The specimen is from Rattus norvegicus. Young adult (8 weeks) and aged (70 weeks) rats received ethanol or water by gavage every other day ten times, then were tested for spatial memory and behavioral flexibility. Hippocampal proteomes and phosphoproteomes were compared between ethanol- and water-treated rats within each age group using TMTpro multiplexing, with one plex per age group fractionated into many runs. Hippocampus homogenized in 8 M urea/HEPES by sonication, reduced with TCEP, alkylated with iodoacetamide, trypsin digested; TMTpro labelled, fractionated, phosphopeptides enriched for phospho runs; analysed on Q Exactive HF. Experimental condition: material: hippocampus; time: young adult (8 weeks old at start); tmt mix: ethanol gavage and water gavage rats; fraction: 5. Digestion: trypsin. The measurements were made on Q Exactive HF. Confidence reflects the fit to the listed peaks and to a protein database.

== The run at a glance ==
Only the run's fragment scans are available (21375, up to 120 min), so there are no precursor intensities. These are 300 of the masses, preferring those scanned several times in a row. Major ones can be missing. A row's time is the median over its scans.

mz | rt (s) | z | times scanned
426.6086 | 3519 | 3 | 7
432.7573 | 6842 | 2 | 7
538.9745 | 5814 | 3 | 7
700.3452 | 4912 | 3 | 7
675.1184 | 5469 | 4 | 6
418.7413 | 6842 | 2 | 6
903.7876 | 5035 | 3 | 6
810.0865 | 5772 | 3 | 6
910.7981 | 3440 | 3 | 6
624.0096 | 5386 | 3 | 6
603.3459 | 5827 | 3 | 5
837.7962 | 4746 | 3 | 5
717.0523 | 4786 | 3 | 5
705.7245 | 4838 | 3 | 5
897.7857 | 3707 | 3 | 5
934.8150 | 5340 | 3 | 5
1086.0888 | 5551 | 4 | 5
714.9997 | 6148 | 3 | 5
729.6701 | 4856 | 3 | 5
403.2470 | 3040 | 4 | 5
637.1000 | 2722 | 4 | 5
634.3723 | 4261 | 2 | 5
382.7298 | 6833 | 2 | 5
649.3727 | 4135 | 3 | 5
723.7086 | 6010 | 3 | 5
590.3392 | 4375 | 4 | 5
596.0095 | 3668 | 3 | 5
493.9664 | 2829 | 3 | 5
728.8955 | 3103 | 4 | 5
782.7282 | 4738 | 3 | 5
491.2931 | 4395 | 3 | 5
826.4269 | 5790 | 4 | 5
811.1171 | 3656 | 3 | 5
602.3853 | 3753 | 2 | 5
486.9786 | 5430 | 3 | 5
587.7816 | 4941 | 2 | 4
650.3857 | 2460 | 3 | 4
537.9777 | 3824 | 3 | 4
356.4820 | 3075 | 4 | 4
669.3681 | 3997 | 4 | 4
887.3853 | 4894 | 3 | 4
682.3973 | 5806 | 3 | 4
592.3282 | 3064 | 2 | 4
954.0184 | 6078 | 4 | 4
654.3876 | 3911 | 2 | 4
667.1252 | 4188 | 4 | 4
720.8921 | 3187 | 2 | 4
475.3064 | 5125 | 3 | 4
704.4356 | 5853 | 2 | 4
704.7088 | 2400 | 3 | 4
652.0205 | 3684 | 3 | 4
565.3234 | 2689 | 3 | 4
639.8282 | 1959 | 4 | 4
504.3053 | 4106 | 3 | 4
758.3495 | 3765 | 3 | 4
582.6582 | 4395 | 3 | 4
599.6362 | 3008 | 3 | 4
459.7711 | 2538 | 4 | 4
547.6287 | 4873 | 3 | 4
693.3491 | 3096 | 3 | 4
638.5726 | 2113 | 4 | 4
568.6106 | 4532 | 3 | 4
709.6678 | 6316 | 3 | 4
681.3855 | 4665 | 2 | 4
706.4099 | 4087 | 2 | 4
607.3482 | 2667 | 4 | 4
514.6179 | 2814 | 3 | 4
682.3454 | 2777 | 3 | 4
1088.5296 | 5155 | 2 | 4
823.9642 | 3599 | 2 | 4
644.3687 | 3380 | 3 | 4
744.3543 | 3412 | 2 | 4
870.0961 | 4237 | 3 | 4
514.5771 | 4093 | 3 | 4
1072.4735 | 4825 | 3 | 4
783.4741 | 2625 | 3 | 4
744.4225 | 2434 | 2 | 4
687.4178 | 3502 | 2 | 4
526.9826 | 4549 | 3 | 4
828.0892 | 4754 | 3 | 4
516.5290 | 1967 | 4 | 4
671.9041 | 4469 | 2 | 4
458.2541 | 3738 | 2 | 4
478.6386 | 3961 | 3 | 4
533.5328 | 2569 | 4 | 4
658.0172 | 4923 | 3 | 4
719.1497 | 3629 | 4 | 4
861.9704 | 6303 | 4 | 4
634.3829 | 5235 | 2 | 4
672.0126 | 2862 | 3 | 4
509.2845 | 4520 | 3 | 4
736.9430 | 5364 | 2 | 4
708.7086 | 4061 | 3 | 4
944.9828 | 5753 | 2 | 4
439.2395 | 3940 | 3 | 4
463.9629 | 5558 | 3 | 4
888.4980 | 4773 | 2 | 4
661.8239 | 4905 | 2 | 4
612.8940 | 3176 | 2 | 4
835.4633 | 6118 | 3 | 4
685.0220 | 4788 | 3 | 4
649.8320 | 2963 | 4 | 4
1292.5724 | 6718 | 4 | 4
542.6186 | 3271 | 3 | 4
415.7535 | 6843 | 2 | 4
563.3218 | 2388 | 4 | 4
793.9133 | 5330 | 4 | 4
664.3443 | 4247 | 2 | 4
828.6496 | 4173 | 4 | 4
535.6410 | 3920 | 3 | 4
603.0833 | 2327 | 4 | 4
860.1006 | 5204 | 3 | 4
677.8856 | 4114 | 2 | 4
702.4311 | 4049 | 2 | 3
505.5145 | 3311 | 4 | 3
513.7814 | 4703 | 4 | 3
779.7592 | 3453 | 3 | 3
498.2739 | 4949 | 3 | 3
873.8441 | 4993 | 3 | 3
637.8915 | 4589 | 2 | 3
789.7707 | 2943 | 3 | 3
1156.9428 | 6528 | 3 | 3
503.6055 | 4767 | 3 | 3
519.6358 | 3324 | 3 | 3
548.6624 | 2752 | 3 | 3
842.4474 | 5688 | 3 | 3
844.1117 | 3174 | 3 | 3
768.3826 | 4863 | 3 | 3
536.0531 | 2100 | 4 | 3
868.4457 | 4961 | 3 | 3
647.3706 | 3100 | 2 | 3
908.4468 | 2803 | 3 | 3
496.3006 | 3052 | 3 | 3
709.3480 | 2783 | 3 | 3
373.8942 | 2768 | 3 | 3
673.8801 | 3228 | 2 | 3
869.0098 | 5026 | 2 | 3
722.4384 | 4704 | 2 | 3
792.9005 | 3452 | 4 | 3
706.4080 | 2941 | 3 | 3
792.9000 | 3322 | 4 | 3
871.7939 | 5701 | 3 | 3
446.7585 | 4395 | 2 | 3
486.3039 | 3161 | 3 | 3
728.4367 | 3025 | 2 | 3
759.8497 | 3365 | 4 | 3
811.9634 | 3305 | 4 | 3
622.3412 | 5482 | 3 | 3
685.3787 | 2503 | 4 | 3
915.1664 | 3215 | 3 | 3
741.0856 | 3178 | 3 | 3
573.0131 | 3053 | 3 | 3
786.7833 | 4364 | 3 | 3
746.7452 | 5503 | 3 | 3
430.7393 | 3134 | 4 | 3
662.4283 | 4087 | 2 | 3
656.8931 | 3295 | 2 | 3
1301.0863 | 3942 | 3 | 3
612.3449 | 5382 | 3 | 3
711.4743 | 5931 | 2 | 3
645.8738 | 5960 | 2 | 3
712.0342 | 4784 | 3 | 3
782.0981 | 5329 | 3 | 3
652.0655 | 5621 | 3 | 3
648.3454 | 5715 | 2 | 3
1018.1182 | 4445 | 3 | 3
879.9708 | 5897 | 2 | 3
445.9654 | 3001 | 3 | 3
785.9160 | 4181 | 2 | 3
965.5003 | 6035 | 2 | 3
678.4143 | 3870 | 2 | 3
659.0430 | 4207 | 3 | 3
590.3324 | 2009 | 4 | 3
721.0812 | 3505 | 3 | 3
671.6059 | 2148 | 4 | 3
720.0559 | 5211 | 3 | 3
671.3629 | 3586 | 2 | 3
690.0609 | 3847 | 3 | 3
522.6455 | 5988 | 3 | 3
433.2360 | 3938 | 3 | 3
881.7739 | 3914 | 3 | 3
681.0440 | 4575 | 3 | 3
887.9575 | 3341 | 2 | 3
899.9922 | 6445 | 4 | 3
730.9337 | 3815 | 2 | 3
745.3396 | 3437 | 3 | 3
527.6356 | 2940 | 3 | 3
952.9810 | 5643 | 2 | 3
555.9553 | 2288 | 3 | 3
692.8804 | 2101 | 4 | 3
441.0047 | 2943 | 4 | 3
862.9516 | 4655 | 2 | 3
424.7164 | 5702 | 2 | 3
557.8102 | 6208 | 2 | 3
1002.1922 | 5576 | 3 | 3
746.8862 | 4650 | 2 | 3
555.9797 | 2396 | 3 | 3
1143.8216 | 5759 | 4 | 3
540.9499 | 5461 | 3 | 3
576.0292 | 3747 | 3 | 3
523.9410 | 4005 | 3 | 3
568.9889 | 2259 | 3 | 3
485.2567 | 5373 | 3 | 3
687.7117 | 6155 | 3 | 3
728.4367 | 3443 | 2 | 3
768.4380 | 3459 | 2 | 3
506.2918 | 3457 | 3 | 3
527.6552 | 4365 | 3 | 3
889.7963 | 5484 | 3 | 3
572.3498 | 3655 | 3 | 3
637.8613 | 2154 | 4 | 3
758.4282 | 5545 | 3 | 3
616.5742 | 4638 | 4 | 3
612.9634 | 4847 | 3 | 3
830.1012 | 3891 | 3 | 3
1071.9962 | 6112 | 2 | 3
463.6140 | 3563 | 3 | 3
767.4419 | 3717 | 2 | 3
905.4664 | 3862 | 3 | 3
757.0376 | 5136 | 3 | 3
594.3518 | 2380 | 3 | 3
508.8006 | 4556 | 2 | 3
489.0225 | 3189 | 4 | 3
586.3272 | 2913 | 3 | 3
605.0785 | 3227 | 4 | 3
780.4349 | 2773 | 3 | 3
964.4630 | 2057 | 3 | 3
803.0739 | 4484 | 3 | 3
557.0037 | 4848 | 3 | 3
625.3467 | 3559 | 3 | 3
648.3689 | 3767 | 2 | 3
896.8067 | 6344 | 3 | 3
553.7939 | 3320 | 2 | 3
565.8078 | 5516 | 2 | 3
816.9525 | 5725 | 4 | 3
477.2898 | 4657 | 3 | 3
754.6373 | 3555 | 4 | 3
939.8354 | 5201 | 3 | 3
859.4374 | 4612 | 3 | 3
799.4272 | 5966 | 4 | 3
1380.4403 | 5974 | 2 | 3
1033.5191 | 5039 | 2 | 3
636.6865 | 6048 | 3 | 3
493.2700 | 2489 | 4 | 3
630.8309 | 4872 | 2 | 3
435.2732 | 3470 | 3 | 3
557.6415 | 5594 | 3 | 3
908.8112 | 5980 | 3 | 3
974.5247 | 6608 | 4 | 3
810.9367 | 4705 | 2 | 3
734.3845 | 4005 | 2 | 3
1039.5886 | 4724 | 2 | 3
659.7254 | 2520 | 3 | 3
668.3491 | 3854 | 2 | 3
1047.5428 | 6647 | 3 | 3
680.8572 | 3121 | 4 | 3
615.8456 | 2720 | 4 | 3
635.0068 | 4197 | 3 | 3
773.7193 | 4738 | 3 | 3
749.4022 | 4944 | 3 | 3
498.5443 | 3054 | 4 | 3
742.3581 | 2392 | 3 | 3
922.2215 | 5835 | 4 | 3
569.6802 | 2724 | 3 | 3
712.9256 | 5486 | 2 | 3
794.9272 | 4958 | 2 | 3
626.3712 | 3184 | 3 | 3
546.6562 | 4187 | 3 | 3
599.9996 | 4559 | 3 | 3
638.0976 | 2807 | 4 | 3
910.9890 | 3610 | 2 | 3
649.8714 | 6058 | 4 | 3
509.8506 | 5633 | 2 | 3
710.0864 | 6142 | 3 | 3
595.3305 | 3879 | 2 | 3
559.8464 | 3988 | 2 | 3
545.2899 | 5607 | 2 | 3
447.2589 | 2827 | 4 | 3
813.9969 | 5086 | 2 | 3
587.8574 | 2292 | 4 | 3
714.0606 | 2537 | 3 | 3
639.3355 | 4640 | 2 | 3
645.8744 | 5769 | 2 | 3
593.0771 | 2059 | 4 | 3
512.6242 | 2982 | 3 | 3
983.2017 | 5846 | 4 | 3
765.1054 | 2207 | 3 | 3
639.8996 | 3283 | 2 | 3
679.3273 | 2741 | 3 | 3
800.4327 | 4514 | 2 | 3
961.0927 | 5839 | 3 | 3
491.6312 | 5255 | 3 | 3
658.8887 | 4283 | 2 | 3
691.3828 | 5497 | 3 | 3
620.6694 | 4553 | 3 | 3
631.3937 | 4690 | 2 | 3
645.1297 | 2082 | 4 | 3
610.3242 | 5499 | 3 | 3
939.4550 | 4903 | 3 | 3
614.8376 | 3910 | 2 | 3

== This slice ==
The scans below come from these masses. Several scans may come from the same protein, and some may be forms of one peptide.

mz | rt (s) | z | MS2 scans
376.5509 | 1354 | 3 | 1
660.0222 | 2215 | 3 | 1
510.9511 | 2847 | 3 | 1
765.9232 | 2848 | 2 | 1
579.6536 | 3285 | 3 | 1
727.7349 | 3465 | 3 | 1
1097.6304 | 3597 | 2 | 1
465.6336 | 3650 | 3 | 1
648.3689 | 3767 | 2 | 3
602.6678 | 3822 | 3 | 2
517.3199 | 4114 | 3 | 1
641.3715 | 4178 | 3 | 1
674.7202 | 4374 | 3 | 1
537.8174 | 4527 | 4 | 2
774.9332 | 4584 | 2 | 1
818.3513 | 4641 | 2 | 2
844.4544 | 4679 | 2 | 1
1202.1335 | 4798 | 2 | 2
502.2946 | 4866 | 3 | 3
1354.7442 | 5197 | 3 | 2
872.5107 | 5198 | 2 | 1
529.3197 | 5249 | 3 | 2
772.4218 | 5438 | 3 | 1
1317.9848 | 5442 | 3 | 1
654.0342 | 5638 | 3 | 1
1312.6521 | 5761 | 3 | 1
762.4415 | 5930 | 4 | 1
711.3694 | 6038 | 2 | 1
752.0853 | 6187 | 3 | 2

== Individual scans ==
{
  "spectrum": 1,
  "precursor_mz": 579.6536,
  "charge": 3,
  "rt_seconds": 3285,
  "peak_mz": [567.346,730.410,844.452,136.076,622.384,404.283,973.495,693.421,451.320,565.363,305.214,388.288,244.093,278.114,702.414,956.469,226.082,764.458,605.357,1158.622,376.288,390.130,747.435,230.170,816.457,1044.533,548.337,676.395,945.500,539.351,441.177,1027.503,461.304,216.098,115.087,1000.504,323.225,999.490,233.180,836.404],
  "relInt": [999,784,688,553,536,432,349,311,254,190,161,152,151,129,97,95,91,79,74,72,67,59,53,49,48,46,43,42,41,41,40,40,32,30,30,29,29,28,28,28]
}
Potential peptides:
- (tmtpro)-VYYNEAAGNK(tmtpro)	very strong
From: Tubulin beta-2A chain (Tubb2a, P85108)
Peak annotations: 451.320 = y1, 565.363 = y2, 622.384 = y3, 693.421 = y4, 764.458 = y5, 404.283 = b1, 567.346 = b2, 730.410 = b3, 844.452 = b4, 973.495 = b5, 1044.533 = b6, 548.337 = y2-NH3, 605.357 = y3-NH3, 676.395 = y4-NH3, 747.435 = y5-NH3, 956.469 = b5-NH3, 1027.503 = b6-NH3, 376.288 = a1, 539.351 = a2, 702.414 = a3, 816.457 = a4, 945.500 = a5, 216.098 = int(NE-CO), 226.082 = int(NE-H2O), 244.093 = int(NE), 278.114 = int(YN), 441.177 = int(YYN), 136.076 = immonium Y, 305.214 = cleaved tag

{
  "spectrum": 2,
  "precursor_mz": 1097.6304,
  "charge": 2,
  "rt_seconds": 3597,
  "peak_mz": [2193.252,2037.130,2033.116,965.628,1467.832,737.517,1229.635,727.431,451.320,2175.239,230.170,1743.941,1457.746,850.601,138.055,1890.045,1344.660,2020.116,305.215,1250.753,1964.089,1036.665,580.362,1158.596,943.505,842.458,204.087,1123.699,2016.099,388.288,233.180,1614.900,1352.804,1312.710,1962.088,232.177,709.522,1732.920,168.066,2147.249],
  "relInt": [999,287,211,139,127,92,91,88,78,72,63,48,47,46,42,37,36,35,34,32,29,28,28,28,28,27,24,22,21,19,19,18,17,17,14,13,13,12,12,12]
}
Potential peptides:
- (tmtpro)-K(tmtpro)IDASQTDFEK(tmtpro)	very strong
From: Protein transport protein Sec31A (Sec31a, Q9Z2Q1)
Peak annotations: 451.320 = y1, 580.362 = y2, 727.431 = y3, 842.458 = y4, 943.505 = y5, 1158.596 = y7, 1229.635 = y8, 1344.660 = y9, 1457.746 = y10, 737.517 = b1, 850.601 = b2, 965.628 = b3, 1036.665 = b4, 1123.699 = b5, 1352.804 = b7, 1467.832 = b8, 1614.900 = b9, 1743.941 = b10, 709.522 = a1, 305.215 = cleaved tag

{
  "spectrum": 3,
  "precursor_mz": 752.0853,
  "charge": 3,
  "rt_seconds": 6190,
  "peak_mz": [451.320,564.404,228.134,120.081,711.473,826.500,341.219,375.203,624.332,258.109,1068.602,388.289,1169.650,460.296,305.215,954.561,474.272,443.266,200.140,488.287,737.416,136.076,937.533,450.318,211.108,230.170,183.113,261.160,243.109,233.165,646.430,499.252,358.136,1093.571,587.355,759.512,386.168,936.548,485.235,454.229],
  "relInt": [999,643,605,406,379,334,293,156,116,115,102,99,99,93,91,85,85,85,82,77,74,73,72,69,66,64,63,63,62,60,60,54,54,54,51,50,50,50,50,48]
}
Potential peptides:
- INLFVGAEQLTNQDFLK(tmtpro)	very strong
From: Voltage-dependent calcium channel subunit alpha-2/delta-3 (Cacna2d3, Q8CFG5)
Peak annotations: 451.320 = y1, 564.404 = y2, 711.473 = y3, 826.500 = y4, 954.561 = y5, 1068.602 = y6, 1169.650 = y7, 228.134 = b2, 341.219 = b3, 488.287 = b4, 587.355 = b5, 936.548 = y5-H2O, 937.533 = y5-NH3, 211.108 = b2-NH3, 200.140 = a2, 233.165 = int(LF-CO), 243.109 = int(NQ), 258.109 = int(EQ), 261.160 = int(LF), 358.136 = int(NQD), 375.203 = int(NLF), 386.168 = int(GAEQ), 474.272 = int(NLFV), 120.081 = immonium F, 305.215 = cleaved tag

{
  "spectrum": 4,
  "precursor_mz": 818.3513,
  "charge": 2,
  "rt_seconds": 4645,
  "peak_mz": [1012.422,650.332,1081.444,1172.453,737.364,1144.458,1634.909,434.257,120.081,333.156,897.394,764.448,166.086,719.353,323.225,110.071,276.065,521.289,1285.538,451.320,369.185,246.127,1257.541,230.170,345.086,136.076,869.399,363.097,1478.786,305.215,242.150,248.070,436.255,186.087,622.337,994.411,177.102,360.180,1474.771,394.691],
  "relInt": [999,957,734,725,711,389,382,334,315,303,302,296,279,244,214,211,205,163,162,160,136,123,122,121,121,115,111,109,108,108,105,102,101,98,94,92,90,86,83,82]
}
Potential peptides:
- (tmtpro)-ESESC(cam)DC(cam)LQGF	very strong
From: Tubulin beta-2A chain (Tubb2a, P85108) (or a close relative)
Peak annotations: 166.086 = y1, 434.257 = b1, 521.289 = b2, 650.332 = b3, 737.364 = b4, 897.394 = b5, 1012.422 = b6, 1172.453 = b7, 1285.538 = b8, 333.156 = y3-H2O, 719.353 = b4-H2O, 994.411 = b6-H2O, 622.337 = a3, 869.399 = a5, 1144.458 = a7, 1257.541 = a8, 186.087 = int(QG), 242.150 = int(LQ), 248.070 = int(SC(cam)), 276.065 = int(C(cam)D), 345.086 = int(SC(cam)D-H2O), 363.097 = int(SC(cam)D), 120.081 = immonium F, 305.215 = cleaved tag

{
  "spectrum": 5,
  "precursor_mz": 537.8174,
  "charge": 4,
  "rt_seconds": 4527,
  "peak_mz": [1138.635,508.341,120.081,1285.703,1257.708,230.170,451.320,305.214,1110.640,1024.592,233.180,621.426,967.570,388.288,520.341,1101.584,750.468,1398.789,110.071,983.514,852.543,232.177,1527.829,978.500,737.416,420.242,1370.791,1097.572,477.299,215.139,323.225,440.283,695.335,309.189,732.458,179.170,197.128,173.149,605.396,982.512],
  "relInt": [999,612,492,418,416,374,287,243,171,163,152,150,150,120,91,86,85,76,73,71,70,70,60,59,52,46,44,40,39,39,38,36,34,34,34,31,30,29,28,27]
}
Potential peptides:
- (tmtpro)-DK(tmtpro)DGNFLELGK(tmtpro)	very strong
From: Voltage-dependent calcium channel subunit alpha-2/delta-3 (Cacna2d3, Q8CFG5)
Peak annotations: 451.320 = y1, 508.341 = y2, 621.426 = y3, 750.468 = y4, 420.242 = b1, 852.543 = b2, 967.570 = b3, 1024.592 = b4, 1138.635 = b5, 1285.703 = b6, 1398.789 = b7, 1527.829 = b8, 732.458 = y4-H2O, 1110.640 = a5, 1257.708 = a6, 1370.791 = a7, 120.081 = immonium F, 305.214 = cleaved tag

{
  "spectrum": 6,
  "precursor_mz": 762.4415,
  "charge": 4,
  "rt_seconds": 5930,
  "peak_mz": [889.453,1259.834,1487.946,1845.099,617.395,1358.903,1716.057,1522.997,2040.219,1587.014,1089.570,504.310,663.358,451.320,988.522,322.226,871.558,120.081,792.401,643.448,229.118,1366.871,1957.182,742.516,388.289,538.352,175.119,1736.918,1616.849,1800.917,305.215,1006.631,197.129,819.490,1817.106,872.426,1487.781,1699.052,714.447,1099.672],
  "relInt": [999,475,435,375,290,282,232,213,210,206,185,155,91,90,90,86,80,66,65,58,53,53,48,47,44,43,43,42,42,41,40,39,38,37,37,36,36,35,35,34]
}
Potential peptides:
- (tmtpro)-AQLPLK(tmtpro)VEVEEITVPENFVQR	very strong
From: Fucose kinase (Fcsk, A0ABK0LNN2)
Peak annotations: 175.119 = y1, 663.358 = y5, 792.401 = y6, 889.453 = y7, 988.522 = y8, 1089.570 = y9, 504.310 = b2, 617.395 = b3, 714.447 = b4, 1259.834 = b6, 1358.903 = b7, 1487.946 = b8, 1587.014 = b9, 1716.057 = b10, 1845.099 = b11, 872.426 = y7-NH3, 1817.106 = a11, 197.129 = int(VP), 229.118 = int(VE), 643.448 = int(PLK(tmtpro)), 742.516 = int(PLK(tmtpro)V), 871.558 = int(PLK(tmtpro)VE), 120.081 = immonium F, 305.215 = cleaved tag

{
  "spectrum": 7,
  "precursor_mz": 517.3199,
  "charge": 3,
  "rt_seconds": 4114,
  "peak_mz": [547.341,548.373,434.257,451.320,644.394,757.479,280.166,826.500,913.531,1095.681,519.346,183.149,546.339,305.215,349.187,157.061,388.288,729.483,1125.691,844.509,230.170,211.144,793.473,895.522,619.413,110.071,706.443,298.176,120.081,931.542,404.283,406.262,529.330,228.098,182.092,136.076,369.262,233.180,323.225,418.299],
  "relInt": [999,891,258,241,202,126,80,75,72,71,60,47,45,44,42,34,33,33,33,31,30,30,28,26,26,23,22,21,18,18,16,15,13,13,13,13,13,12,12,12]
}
Potential peptides:
- (tmtpro)-EIPLSSAPK(tmtpro)	very strong
From: Protein SYS1 homolog (Sys1, A6JX85)
Peak annotations: 451.320 = y1, 548.373 = y2, 619.413 = y3, 706.443 = y4, 793.473 = y5, 434.257 = b1, 547.341 = b2, 644.394 = b3, 757.479 = b4, 844.509 = b5, 931.542 = b6, 529.330 = b2-H2O, 826.500 = b5-H2O, 913.531 = b6-H2O, 406.262 = a1, 519.346 = a2, 729.483 = a4, 183.149 = int(IP-CO), 211.144 = int(IP), 280.166 = int(PLS-H2O), 298.176 = int(PLS), 305.215 = cleaved tag

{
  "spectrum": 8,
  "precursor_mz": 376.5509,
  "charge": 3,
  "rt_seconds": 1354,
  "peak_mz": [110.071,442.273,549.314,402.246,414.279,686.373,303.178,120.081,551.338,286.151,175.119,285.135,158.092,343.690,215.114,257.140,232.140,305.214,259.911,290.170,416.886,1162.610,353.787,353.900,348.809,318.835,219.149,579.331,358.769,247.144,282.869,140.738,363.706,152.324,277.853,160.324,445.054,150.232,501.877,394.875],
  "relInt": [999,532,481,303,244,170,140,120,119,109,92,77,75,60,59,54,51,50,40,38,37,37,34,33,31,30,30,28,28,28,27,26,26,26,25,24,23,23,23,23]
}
Potential peptides:
- (tmtpro)-HHFVAGR	very strong
From: YjeF N-terminal domain containing 3 (Yjefn3, F1M695)
Peak annotations: 175.119 = y1, 232.140 = y2, 303.178 = y3, 402.246 = y4, 549.314 = y5, 686.373 = y6, 343.690 = y6^2, 442.273 = b1, 579.331 = b2, 290.170 = b2^2, 363.706 = b3^2, 158.092 = y1-NH3, 215.114 = y2-NH3, 286.151 = y3-NH3, 414.279 = a1, 551.338 = a2, 219.149 = int(FV-CO), 247.144 = int(FV), 257.140 = int(HF-CO), 285.135 = int(HF), 110.071 = immonium H, 120.081 = immonium F, 305.214 = cleaved tag

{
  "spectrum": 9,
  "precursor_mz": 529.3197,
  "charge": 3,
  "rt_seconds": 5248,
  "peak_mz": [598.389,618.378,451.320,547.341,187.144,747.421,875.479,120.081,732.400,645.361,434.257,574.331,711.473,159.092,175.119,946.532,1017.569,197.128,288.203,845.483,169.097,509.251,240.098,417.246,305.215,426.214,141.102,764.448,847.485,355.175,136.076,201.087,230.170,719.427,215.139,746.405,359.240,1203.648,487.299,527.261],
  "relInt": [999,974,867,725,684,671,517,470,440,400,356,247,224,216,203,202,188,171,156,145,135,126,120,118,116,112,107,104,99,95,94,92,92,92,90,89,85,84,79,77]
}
Potential peptides:
- (tmtpro)-ELAEQLFK(tmtpro)	very strong
From: SET binding factor 2 (Sbf2, A0A8I6A009)
Peak annotations: 451.320 = y1, 598.389 = y2, 711.473 = y3, 434.257 = b1, 547.341 = b2, 618.378 = b3, 747.421 = b4, 875.479 = b5, 719.427 = a4, 847.485 = a5, 201.087 = int(AE), 120.081 = immonium F, 305.215 = cleaved tag

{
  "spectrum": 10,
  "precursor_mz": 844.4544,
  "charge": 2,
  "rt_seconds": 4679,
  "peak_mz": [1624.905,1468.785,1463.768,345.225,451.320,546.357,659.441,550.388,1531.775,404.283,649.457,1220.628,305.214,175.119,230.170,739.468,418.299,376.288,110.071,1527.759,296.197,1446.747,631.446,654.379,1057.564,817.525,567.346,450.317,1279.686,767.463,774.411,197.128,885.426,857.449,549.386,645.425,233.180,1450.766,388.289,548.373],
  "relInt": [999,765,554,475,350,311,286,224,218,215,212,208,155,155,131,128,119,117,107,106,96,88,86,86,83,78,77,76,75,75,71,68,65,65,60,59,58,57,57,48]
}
Potential peptides:
- (tmtpro)-VYSIM(ox)GGSIDGLR	very strong
From: Protein transport protein Sec31A (Sec31a, Q9Z2Q1)
Peak annotations: 175.119 = y1, 345.225 = y3, 774.411 = y8, 404.283 = b1, 567.346 = b2, 654.379 = b3, 767.463 = b4, 857.449 = y9-CH4SO, 1057.564 = y11-CH4SO, 1220.628 = y12-CH4SO, 1279.686 = b10-CH4SO, 376.288 = a1, 739.468 = a4, 305.214 = cleaved tag

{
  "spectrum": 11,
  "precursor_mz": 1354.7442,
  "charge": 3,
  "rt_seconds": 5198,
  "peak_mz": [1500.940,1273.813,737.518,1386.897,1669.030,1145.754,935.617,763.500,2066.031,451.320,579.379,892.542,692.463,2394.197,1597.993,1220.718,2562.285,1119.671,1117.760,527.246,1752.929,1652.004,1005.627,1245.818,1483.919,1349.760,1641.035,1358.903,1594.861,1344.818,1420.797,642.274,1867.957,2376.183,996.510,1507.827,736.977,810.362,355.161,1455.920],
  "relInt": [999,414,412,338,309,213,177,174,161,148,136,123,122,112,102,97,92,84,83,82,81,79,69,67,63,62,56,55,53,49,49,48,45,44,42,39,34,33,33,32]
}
Potential peptides:
- (tmtpro)-K(tmtpro)PTPIQLNPAPDGSAVN(deam)GTSSAETNLEALQK(tmtpro)	very strong
From: Dual specificity mitogen-activated protein kinase kinase 1 (Map2k1, Q01986)
Peak annotations: 451.320 = y1, 579.379 = y2, 692.463 = y3, 763.500 = y4, 892.542 = y5, 1005.627 = y6, 1119.671 = y7, 1220.718 = y8, 1349.760 = y9, 1420.797 = y10, 1507.827 = y11, 1594.861 = y12, 1752.929 = y14, 1867.957 = y15, 2394.197 = y21, 2562.285 = y23, 737.518 = b1, 935.617 = b3, 1145.754 = b5, 1273.813 = b6, 1386.897 = b7, 1500.940 = b8, 1597.993 = b9, 1669.030 = b10, 2376.183 = y21-H2O, 1483.919 = b8-NH3, 1652.004 = b10-NH3, 1117.760 = a5, 1245.818 = a6, 1358.903 = a7, 1641.035 = a10, 527.246 = int(PDGSAV)

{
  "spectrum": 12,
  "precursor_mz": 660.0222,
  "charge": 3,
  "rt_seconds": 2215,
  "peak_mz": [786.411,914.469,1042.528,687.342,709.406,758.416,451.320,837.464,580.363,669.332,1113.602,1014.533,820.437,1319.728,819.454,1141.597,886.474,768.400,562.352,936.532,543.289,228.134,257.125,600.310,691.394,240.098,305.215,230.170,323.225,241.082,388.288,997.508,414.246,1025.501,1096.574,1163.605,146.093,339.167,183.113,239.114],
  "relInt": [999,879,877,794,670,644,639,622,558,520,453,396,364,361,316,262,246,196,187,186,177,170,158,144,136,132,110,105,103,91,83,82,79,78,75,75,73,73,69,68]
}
Potential peptides:
- RGTVEGSVQQVQEEK(tmtpro)	very strong
From: PHD finger protein 24 (Phf24, A0A8I6GMB9)
Peak annotations: 451.320 = y1, 580.363 = y2, 709.406 = y3, 837.464 = y4, 936.532 = y5, 414.246 = b4, 543.289 = b5, 600.310 = b6, 687.342 = b7, 786.411 = b8, 914.469 = b9, 1042.528 = b10, 1141.597 = b11, 562.352 = y2-H2O, 691.394 = y3-H2O, 819.454 = y4-H2O, 820.437 = y4-NH3, 669.332 = b7-H2O, 768.400 = b8-H2O, 1025.501 = b10-NH3, 758.416 = a8, 886.474 = a9, 1014.533 = a10, 1113.602 = a11, 228.134 = int(VQ), 257.125 = int(QQ), 305.215 = cleaved tag

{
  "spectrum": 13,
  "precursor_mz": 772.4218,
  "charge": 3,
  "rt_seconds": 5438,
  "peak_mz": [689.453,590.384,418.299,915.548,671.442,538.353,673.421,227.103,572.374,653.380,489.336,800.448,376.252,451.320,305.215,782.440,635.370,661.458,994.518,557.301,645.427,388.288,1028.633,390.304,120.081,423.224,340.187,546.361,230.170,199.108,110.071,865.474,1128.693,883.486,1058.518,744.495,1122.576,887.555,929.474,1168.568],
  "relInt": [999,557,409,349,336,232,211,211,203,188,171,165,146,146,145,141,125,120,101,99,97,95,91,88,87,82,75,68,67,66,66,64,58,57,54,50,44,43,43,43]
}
Potential peptides:
- (tmtpro)-ALTVPELTQQ(-nh3)M(ox)FDSK(tmtpro)	weak
- (tmtpro)-ALTVPELTQ(-nh3)QM(ox)FDSK(tmtpro)	very weak
The fragments leave the site open.
From: Tubulin beta-2A chain (Tubb2a, P85108) (or a close relative), if the peptide is right
Peak annotations (top candidate): 451.320 = y1, 538.353 = y2, 653.380 = y3, 800.448 = y4, 1058.518 = y6, 376.252 = b1, 489.336 = b2, 590.384 = b3, 689.453 = b4, 915.548 = b6, 1028.633 = b7, 635.370 = y3-H2O, 782.440 = y4-H2O, 883.486 = y5-CH4SO, 929.474 = y5-H2O, 994.518 = y6-CH4SO, 1122.576 = y7-CH4SO, 1168.568 = y7-H2O, 572.374 = b3-H2O, 671.442 = b4-H2O, 661.458 = a4, 887.555 = a6, 199.108 = int(PE-CO), 227.103 = int(PE), 340.187 = int(PEL), 120.081 = immonium F, 305.215 = cleaved tag

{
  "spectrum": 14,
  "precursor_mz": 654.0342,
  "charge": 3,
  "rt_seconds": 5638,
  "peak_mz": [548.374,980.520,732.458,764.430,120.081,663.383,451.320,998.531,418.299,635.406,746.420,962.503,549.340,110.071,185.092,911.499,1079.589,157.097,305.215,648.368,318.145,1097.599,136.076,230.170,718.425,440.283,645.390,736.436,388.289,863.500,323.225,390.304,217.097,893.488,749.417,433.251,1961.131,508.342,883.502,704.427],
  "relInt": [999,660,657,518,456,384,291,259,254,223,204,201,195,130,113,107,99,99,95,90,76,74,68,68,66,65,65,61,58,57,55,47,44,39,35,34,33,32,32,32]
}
Potential peptides:
- (tmtpro)-IMNTFSVMPSPK(tmtpro)	very strong
From: Tubulin beta-2A chain (Tubb2a, P85108) (or a close relative)
Peak annotations: 451.320 = y1, 548.374 = y2, 635.406 = y3, 732.458 = y4, 863.500 = y5, 418.299 = b1, 549.340 = b2, 663.383 = b3, 764.430 = b4, 911.499 = b5, 998.531 = b6, 1097.599 = b7, 746.420 = b4-H2O, 893.488 = b5-H2O, 980.520 = b6-H2O, 1079.589 = b7-H2O, 390.304 = a1, 736.436 = a4, 883.502 = a5, 157.097 = int(PS-CO), 185.092 = int(PS), 120.081 = immonium F, 305.215 = cleaved tag

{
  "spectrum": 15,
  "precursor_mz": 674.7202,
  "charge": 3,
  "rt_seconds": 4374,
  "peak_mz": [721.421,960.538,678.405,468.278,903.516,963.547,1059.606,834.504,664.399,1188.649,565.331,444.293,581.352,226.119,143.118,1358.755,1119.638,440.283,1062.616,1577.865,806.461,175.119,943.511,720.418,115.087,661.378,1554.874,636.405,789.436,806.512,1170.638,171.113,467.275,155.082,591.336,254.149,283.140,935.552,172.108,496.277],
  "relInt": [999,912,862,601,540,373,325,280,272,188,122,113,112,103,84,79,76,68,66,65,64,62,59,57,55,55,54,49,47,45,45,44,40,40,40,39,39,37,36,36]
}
Potential peptides:
- (tmtpro)-YPVGIEVGPQPHGVLR	very strong
From: Aspartoacylase (Aspa, Q9R1T5)
Peak annotations: 175.119 = y1, 444.293 = y4, 581.352 = y5, 678.405 = y6, 806.461 = y7, 903.516 = y8, 960.538 = y9, 1059.606 = y10, 1188.649 = y11, 1358.755 = y13, 1554.874 = y15, 468.278 = b1, 565.331 = b2, 664.399 = b3, 721.421 = b4, 834.504 = b5, 963.547 = b6, 1062.616 = b7, 1119.638 = b8, 661.378 = y6-NH3, 789.436 = y7-NH3, 943.511 = y9-NH3, 1170.638 = y11-H2O, 440.283 = a1, 636.405 = a3, 806.512 = a5, 935.552 = a6, 143.118 = int(GI-CO), 155.082 = int(GP), 171.113 = int(GI), 226.119 = int(PQ), 254.149 = int(PVG), 283.140 = int(GPQ), 496.277 = int(PVGIE)

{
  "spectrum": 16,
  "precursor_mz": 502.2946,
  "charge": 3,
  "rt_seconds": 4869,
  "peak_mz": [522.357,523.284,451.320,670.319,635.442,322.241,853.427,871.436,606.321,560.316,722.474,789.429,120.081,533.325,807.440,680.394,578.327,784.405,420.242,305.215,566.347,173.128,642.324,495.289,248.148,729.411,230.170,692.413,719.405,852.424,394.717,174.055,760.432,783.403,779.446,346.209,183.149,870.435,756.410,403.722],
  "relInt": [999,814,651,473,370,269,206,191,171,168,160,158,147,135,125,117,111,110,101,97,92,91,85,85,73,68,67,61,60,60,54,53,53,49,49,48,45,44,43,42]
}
Potential peptides:
- (tmtpro)-C(cam)LLDTFK(tmtpro)	weak
- (tmtpro)-DLRSYDK(tmtpro)	very weak
Another sequence also explains some of the peaks.
From: Integrin-linked kinase-associated serine/threonine phosphatase 2C (Ilkap, Q9Z1Z6), if the peptide is right
Peak annotations (top candidate): 451.320 = y1, 578.327 = b2, 560.316 = b2-H2O, 120.081 = immonium F, 305.215 = cleaved tag

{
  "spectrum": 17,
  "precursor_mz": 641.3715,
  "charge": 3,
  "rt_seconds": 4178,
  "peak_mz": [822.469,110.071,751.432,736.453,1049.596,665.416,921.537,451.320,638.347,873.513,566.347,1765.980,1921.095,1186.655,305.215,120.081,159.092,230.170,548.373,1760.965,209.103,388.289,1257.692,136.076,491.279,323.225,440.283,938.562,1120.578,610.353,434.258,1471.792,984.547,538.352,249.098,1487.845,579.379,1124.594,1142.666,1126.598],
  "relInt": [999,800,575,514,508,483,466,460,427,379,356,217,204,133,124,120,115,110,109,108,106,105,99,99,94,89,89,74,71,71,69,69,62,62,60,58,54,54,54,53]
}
Potential peptides:
- (tmtpro)-EGFLAVQHAVDK(tmtpro)	very strong
From: Phospholipid-transporting ATPase ABCA3 (Abca3, A0A0G2K1Q8)
Peak annotations: 451.320 = y1, 566.347 = y2, 665.416 = y3, 736.453 = y4, 873.513 = y5, 434.258 = b1, 491.279 = b2, 638.347 = b3, 751.432 = b4, 822.469 = b5, 921.537 = b6, 1049.596 = b7, 1186.655 = b8, 1257.692 = b9, 1471.792 = b11, 984.547 = y6-NH3, 610.353 = a3, 209.103 = int(HA), 110.071 = immonium H, 120.081 = immonium F, 305.215 = cleaved tag

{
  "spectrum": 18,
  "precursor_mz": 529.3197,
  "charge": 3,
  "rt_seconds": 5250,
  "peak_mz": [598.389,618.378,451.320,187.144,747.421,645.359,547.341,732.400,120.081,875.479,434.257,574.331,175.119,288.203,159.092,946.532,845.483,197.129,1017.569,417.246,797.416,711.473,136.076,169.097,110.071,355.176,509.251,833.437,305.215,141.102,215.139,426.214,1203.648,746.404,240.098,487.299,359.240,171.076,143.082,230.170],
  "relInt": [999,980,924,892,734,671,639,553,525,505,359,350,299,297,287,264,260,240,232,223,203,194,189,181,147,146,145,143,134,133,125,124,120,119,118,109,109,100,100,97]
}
Same precursor as scan 9 and at about the same time. Recurring here: that scan's b1, b2, b3, b4, b5, y1, y2 and y3.
Potential peptides:
- (tmtpro)-ELAEQLFK(tmtpro)	very strong
From: SET binding factor 2 (Sbf2, A0A8I6A009)
Peak annotations: 451.320 = y1, 598.389 = y2, 711.473 = y3, 434.257 = b1, 547.341 = b2, 618.378 = b3, 747.421 = b4, 875.479 = b5, 120.081 = immonium F, 305.215 = cleaved tag

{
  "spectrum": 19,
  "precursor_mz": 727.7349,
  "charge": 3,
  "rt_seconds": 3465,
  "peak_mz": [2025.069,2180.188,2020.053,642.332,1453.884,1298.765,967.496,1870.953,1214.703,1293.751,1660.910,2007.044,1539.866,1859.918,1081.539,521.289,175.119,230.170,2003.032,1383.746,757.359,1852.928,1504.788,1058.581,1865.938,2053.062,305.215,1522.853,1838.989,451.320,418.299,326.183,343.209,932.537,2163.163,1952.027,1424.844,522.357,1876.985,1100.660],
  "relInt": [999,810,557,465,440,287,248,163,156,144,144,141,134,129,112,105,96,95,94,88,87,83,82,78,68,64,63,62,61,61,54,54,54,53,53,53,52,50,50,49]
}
Potential peptides:
- (tmtpro)-TDFK(tmtpro)NPIDQGNPAR	very strong
From: Protein cornichon homolog 2 (Cnih2, Q5BJU5)
Peak annotations: 175.119 = y1, 343.209 = y3, 642.332 = y6, 757.359 = y7, 967.496 = y9, 1081.539 = y10, 1660.910 = y12, 521.289 = b2, 1100.660 = b4, 1214.703 = b5, 1424.844 = b7, 1539.866 = b8, 1838.989 = b11, 326.183 = y3-NH3, 1293.751 = b6-H2O, 1522.853 = b8-NH3, 305.215 = cleaved tag

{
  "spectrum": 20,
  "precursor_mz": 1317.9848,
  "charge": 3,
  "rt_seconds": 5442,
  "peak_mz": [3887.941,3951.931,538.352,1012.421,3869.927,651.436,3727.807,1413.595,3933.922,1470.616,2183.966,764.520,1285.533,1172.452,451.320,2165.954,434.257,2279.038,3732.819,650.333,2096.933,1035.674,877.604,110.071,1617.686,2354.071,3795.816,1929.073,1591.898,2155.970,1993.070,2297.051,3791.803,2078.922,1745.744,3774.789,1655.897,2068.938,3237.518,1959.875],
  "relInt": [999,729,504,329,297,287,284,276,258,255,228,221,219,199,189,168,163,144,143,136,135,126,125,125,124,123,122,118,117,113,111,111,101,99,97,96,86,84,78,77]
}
Compared with scan 4, the neutral mass is about 2316.24 Da heavier. Recurring here: scan 4's b1, b3, b6, b7 and b8.
Potential peptides:
- (tmtpro)-ESESC(cam)DC(cam)LQGFQLTHSLGGGTGSGM(ox)GTLLISK(tmtpro)	very strong
From: Tubulin beta-2A chain (Tubb2a, P85108) (or a close relative)
Peak annotations: 451.320 = y1, 538.352 = y2, 651.436 = y3, 764.520 = y4, 877.604 = y5, 1035.674 = y7, 1655.897 = y15, 1993.070 = y18, 434.257 = b1, 650.333 = b3, 1012.421 = b6, 1172.452 = b7, 1285.533 = b8, 1413.595 = b9, 1470.616 = b10, 1617.686 = b11, 1745.744 = b12, 1959.875 = b14, 2096.933 = b15, 2183.966 = b16, 2297.051 = b17, 2354.071 = b18, 1591.898 = y15-CH4SO, 1929.073 = y18-CH4SO, 2078.922 = b15-H2O, 2165.954 = b16-H2O, 2279.038 = b17-H2O, 3237.518 = b29-CH4SO, 2068.938 = a15, 2155.970 = a16, 3951.931 = precursor, 110.071 = immonium H

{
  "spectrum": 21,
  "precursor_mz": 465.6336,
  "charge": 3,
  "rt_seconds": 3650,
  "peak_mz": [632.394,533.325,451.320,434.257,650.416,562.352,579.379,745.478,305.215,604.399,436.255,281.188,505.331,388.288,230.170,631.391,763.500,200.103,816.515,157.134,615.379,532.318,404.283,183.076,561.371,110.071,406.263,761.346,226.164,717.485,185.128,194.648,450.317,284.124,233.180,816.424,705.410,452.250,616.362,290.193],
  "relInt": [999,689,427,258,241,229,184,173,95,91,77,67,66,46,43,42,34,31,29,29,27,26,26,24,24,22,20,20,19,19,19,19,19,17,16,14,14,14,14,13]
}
Potential peptides:
- (tmtpro)-EVVIAQK(tmtpro)	very strong
From: Protein transport protein Sec31A (Sec31a, Q9Z2Q1)
Peak annotations: 451.320 = y1, 226.164 = y1^2, 579.379 = y2, 290.193 = y2^2, 650.416 = y3, 763.500 = y4, 434.257 = b1, 533.325 = b2, 632.394 = b3, 745.478 = b4, 816.515 = b5, 561.371 = y2-H2O, 562.352 = y2-NH3, 406.263 = a1, 505.331 = a2, 604.399 = a3, 717.485 = a4, 157.134 = int(IA-CO), 185.128 = int(IA), 200.103 = int(AQ), 305.215 = cleaved tag

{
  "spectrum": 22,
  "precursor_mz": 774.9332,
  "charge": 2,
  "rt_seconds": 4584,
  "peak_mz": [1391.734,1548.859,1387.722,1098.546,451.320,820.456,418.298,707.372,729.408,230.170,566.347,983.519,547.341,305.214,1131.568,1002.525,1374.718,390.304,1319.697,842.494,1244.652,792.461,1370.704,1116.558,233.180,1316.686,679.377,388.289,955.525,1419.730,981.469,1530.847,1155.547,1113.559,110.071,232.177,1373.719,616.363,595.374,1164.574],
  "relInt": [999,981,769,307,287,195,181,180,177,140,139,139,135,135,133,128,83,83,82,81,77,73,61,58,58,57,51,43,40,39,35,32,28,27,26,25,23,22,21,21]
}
Potential peptides:
- (tmtpro)-LEC(cam)LYDK(tmtpro)	very strong
From: Protein transport protein Sec31A (Sec31a, Q9Z2Q1)
Peak annotations: 451.320 = y1, 566.347 = y2, 729.408 = y3, 842.494 = y4, 1002.525 = y5, 1131.568 = y6, 418.298 = b1, 547.341 = b2, 707.372 = b3, 820.456 = b4, 983.519 = b5, 1098.546 = b6, 1113.559 = y6-H2O, 390.304 = a1, 679.377 = a3, 792.461 = a4, 955.525 = a5, 1548.859 = precursor, 305.214 = cleaved tag

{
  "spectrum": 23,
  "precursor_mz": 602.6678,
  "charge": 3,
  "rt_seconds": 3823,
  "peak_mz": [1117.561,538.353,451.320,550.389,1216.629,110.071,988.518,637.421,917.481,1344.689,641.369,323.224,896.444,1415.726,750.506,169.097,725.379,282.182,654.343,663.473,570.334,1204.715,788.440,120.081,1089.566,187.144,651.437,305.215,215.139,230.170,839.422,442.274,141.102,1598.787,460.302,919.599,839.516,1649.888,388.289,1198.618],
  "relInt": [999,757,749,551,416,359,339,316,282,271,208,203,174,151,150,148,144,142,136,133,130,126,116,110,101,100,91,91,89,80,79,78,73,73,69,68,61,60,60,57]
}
Potential peptides:
- (tmtpro)-SFDANGASTLSK(tmtpro)	very strong
From: WW domain-containing adaptor with coiled-coil (Wac, A0ABZ3NNR9)
Peak annotations: 451.320 = y1, 538.353 = y2, 651.437 = y3, 839.516 = y5, 654.343 = b3, 725.379 = b4, 839.422 = b5, 896.444 = b6, 120.081 = immonium F, 305.215 = cleaved tag

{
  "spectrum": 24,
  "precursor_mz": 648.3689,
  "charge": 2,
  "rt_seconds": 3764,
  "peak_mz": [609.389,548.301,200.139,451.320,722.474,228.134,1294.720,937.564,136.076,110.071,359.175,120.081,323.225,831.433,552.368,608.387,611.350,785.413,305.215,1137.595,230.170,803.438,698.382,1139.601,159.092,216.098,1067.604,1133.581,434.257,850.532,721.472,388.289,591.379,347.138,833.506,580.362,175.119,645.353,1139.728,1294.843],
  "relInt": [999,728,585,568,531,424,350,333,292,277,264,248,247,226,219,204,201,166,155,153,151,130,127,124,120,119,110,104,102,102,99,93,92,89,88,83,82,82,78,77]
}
Potential peptides:
- NLMSQLGTK(tmtpro)	very strong
From: Syntaxin-12 (Stx12, G3V7P1)
Peak annotations: 451.320 = y1, 552.368 = y2, 609.389 = y3, 722.474 = y4, 850.532 = y5, 937.564 = y6, 228.134 = b2, 359.175 = b3, 591.379 = y3-H2O, 833.506 = y5-NH3, 200.139 = a2, 216.098 = int(SQ), 347.138 = int(MSQ), 305.215 = cleaved tag

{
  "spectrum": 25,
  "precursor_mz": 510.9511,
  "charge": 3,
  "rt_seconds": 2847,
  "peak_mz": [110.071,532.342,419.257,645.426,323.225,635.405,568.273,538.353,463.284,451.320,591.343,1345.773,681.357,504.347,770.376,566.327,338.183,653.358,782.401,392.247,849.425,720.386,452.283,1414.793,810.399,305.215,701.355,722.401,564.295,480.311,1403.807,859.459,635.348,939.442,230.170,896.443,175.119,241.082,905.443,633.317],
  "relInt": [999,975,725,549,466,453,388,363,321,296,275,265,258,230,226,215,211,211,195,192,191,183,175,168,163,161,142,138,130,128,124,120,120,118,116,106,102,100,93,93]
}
Potential peptides:
- (tmtpro)-FNSENPSK(tmtpro)	very strong
From: Fetuin-B (Fetub, Q9QX79)
Peak annotations: 451.320 = y1, 538.353 = y2, 635.405 = y3, 452.283 = b1, 566.327 = b2, 653.358 = b3, 782.401 = b4, 896.443 = b5, 635.348 = b3-H2O, 305.215 = cleaved tag

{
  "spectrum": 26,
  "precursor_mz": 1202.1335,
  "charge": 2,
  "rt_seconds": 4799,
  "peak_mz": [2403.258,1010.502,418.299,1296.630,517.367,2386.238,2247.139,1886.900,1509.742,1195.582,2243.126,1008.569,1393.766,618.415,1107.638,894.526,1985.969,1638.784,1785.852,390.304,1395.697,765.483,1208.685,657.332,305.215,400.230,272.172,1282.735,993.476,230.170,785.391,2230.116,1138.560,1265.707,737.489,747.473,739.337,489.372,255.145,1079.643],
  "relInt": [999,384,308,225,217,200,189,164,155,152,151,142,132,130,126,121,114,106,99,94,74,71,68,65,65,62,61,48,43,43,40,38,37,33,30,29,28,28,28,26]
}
Potential peptides:
- (tmtpro)-LVTFENVTGQPQQGAEQPR	very strong
From: Protein transport protein Sec31A (Sec31a, Q9Z2Q1)
Peak annotations: 272.172 = y2, 400.230 = y3, 657.332 = y6, 785.391 = y7, 1010.502 = y9, 1138.560 = y10, 1195.582 = y11, 1296.630 = y12, 1395.697 = y13, 1509.742 = y14, 1638.784 = y15, 1785.852 = y16, 1886.900 = y17, 1985.969 = y18, 418.299 = b1, 517.367 = b2, 618.415 = b3, 765.483 = b4, 894.526 = b5, 1008.569 = b6, 1107.638 = b7, 1208.685 = b8, 1265.707 = b9, 1393.766 = b10, 255.145 = y2-NH3, 747.473 = b4-H2O, 390.304 = a1, 489.372 = a2, 737.489 = a4, 1079.643 = a7, 2403.258 = precursor, 305.215 = cleaved tag

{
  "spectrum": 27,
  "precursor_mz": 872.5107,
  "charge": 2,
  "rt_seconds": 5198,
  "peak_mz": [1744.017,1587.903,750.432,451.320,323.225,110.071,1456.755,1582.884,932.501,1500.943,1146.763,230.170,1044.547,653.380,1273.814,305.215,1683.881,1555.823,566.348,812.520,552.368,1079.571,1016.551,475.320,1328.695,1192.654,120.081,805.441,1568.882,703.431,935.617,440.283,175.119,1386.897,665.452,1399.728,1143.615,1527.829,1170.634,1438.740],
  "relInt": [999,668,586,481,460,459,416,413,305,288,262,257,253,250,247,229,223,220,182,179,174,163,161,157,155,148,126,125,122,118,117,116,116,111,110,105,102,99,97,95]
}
Potential peptides:
- (tmtpro)-GLVENDFLTK(tmtpro)	very strong
From: SET binding factor 2 (Sbf2, A0A8I6A009)
Peak annotations: 451.320 = y1, 552.368 = y2, 665.452 = y3, 812.520 = y4, 1170.634 = y7, 475.320 = b2, 703.431 = b4, 932.501 = b6, 1079.571 = b7, 1192.654 = b8, 1744.017 = precursor, 120.081 = immonium F, 305.215 = cleaved tag

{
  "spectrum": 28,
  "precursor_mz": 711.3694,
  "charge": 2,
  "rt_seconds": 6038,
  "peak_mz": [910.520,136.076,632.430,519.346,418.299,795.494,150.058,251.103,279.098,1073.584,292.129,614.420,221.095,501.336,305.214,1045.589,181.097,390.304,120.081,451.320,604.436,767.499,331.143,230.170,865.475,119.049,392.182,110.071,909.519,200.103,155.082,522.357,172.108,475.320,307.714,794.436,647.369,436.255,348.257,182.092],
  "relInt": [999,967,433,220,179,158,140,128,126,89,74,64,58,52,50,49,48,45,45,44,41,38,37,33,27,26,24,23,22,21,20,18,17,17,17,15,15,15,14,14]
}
Potential peptides:
- (tmtpro)-ITLYDYQAM	very strong
From: Voltage-dependent calcium channel subunit alpha-2/delta-3 (Cacna2d3, Q8CFG5)
Peak annotations: 150.058 = y1, 221.095 = y2, 418.299 = b1, 519.346 = b2, 632.430 = b3, 795.494 = b4, 910.520 = b5, 1073.584 = b6, 331.143 = y3-H2O, 501.336 = b2-H2O, 614.420 = b3-H2O, 390.304 = a1, 604.436 = a3, 767.499 = a4, 1045.589 = a6, 172.108 = int(QA-CO), 200.103 = int(QA), 251.103 = int(YD-CO), 279.098 = int(YD), 292.129 = int(YQ), 392.182 = int(LYD), 136.076 = immonium Y, 305.214 = cleaved tag

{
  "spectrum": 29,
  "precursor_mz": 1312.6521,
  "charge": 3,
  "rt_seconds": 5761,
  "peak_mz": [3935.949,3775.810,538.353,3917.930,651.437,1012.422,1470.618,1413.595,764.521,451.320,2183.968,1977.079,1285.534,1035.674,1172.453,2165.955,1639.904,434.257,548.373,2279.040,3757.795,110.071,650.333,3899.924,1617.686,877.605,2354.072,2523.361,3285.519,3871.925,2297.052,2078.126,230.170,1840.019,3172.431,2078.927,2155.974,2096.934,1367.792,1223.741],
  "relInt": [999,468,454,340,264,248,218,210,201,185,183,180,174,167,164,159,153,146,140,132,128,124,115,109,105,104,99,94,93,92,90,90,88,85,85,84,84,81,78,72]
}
Against scan 20, the neutral mass is about 16.00 Da lighter. Shared peaks include scan 20's b17, b18, y1, y2, y3, y4, y5 and y7. Moved by the same mass: scan 20's y15 to 1639.904, y18 to 1977.079.
Potential peptides:
- (tmtpro)-ESESC(cam)DC(cam)LQGFQLTHSLGGGTGSGMGTLLISK(tmtpro)	very strong
From: Tubulin beta-2A chain (Tubb2a, P85108) (or a close relative)
Peak annotations: 451.320 = y1, 538.353 = y2, 651.437 = y3, 764.521 = y4, 877.605 = y5, 1035.674 = y7, 1223.741 = y9, 1367.792 = y11, 1639.904 = y15, 1840.019 = y17, 1977.079 = y18, 2078.126 = y19, 2523.361 = y23, 434.257 = b1, 650.333 = b3, 1012.422 = b6, 1172.453 = b7, 1285.534 = b8, 1413.595 = b9, 1470.618 = b10, 1617.686 = b11, 2096.934 = b15, 2183.968 = b16, 2297.052 = b17, 2354.072 = b18, 3172.431 = b28, 3285.519 = b29, 2078.927 = b15-H2O, 2165.955 = b16-H2O, 2279.040 = b17-H2O, 2155.974 = a16, 3935.949 = precursor, 110.071 = immonium H

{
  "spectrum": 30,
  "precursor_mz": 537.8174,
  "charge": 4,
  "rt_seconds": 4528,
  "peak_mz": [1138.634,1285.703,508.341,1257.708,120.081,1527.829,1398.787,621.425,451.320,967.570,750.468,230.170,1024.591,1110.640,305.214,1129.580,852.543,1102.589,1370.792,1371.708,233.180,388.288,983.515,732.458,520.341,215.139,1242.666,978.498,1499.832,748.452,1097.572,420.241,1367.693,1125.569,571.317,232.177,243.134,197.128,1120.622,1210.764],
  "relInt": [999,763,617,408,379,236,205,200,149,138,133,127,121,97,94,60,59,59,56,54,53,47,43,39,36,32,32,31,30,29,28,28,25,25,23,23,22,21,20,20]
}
Same precursor as scan 5 and at about the same time. Recurring here: that scan's b5, b6, b7, b8, y1, y2, y3 and y4.
Potential peptides:
- (tmtpro)-DK(tmtpro)DGNFLELGK(tmtpro)	very strong
From: Voltage-dependent calcium channel subunit alpha-2/delta-3 (Cacna2d3, Q8CFG5)
Peak annotations: 451.320 = y1, 508.341 = y2, 621.425 = y3, 750.468 = y4, 420.241 = b1, 852.543 = b2, 967.570 = b3, 1024.591 = b4, 1138.634 = b5, 1285.703 = b6, 1398.787 = b7, 1527.829 = b8, 732.458 = y4-H2O, 1120.622 = b5-H2O, 1110.640 = a5, 1257.708 = a6, 1370.792 = a7, 1499.832 = a8, 215.139 = int(LE-CO), 243.134 = int(LE), 120.081 = immonium F, 305.214 = cleaved tag

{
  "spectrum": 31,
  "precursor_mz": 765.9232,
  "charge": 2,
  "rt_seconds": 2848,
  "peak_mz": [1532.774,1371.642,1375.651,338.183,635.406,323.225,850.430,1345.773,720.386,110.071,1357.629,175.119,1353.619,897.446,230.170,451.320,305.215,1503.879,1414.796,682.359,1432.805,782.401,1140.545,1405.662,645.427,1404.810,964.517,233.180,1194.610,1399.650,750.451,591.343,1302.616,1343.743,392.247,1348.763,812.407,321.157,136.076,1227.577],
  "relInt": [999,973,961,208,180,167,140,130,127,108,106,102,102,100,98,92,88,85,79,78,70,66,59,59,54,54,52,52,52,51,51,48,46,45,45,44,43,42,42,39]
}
Same neutral mass as scan 25, in a different charge state and at about the same time. The peaks in common include that scan's b4, y1 and y3.
Potential peptides:
- (tmtpro)-FNSENPSK(tmtpro)	strong
From: Fetuin-B (Fetub, Q9QX79)
Peak annotations: 451.320 = y1, 635.406 = y3, 782.401 = b4, 305.215 = cleaved tag

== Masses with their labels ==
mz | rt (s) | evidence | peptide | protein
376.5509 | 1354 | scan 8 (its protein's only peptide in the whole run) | (tmtpro)-HHFVAGR | Yjefn3 (rests on one peptide)
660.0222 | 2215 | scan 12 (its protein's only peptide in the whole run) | RGTVEGSVQQVQEEK(tmtpro) | Phf24 (rests on one peptide)
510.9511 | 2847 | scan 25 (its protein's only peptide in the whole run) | (tmtpro)-FNSENPSK(tmtpro) | Fetub (rests on one peptide)
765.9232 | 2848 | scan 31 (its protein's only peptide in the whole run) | (tmtpro)-FNSENPSK(tmtpro) | Fetub (rests on one peptide)
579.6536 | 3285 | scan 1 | (tmtpro)-VYYNEAAGNK(tmtpro) | Tubb2a
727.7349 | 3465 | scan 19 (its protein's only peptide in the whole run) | (tmtpro)-TDFK(tmtpro)NPIDQGNPAR | Cnih2 (rests on one peptide)
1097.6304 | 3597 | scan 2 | (tmtpro)-K(tmtpro)IDASQTDFEK(tmtpro) | Sec31a
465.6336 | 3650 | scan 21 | (tmtpro)-EVVIAQK(tmtpro) | Sec31a
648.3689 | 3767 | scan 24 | NLMSQLGTK(tmtpro) | Stx12
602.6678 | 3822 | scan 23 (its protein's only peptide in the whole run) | (tmtpro)-SFDANGASTLSK(tmtpro) | Wac (rests on one peptide)
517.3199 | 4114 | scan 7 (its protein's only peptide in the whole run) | (tmtpro)-EIPLSSAPK(tmtpro) | Sys1 (rests on one peptide)
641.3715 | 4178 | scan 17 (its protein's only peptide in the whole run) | (tmtpro)-EGFLAVQHAVDK(tmtpro) | Abca3 (rests on one peptide)
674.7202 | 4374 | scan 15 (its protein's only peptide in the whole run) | (tmtpro)-YPVGIEVGPQPHGVLR | Aspa (rests on one peptide)
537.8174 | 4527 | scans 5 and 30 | (tmtpro)-DK(tmtpro)DGNFLELGK(tmtpro) | Cacna2d3
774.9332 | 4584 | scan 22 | (tmtpro)-LEC(cam)LYDK(tmtpro) | Sec31a
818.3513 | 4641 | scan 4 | (tmtpro)-ESESC(cam)DC(cam)LQGF | Tubb2a (or a close relative)
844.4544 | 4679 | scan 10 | (tmtpro)-VYSIM(ox)GGSIDGLR | Sec31a
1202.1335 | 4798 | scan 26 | (tmtpro)-LVTFENVTGQPQQGAEQPR | Sec31a
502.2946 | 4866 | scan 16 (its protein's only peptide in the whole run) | (tmtpro)-C(cam)LLDTFK(tmtpro) (uncertain) | Ilkap, if the peptide is right (rests on one peptide)
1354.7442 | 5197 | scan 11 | (tmtpro)-K(tmtpro)PTPIQLNPAPDGSAVN(deam)GTSSAETNLEALQK(tmtpro) | Map2k1
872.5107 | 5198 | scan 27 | (tmtpro)-GLVENDFLTK(tmtpro) | Sbf2
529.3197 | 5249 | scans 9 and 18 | (tmtpro)-ELAEQLFK(tmtpro) | Sbf2
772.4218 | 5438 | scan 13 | (tmtpro)-ALTVPELTQQ(-nh3)M(ox)FDSK(tmtpro) (only a guess) | Tubb2a (or a close relative), if the peptide is right
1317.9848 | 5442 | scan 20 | (tmtpro)-ESESC(cam)DC(cam)LQGFQLTHSLGGGTGSGM(ox)GTLLISK(tmtpro) | Tubb2a (or a close relative)
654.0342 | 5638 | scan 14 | (tmtpro)-IMNTFSVMPSPK(tmtpro) | Tubb2a (or a close relative)
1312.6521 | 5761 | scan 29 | (tmtpro)-ESESC(cam)DC(cam)LQGFQLTHSLGGGTGSGMGTLLISK(tmtpro) | Tubb2a (or a close relative)
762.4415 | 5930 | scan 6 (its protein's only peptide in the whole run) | (tmtpro)-AQLPLK(tmtpro)VEVEEITVPENFVQR | Fcsk (rests on one peptide)
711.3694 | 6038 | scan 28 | (tmtpro)-ITLYDYQAM | Cacna2d3
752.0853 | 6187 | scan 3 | INLFVGAEQLTNQDFLK(tmtpro) | Cacna2d3

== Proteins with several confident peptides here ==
- Scans 1, 4, 14, 20 and 29: 4 peptides of Tubulin beta-2A chain (Tubb2a, P85108). These scans cover residues 49-58, 123-154 and 163-174 of its 445 residues. 3 of the peptides could also come from a close relative. Scan 13 may belong here too.
- Scans 2, 10, 21, 22 and 26: 5 peptides of Protein transport protein Sec31A (Sec31a, Q9Z2Q1). These scans cover residues 112-118, 330-342, 404-422, 460-470 and 1179-1185 of its 1249 residues.
- Scans 3, 5, 28 and 30: 3 peptides of Voltage-dependent calcium channel subunit alpha-2/delta-3 (Cacna2d3, Q8CFG5). These scans cover residues 140-150, 731-747 and 892-900 of its 1085 residues.
- Scans 9, 18 and 27: 2 peptides of SET binding factor 2 (Sbf2, A0A8I6A009). These scans cover residues 396-405 and 456-463 of its 1904 residues.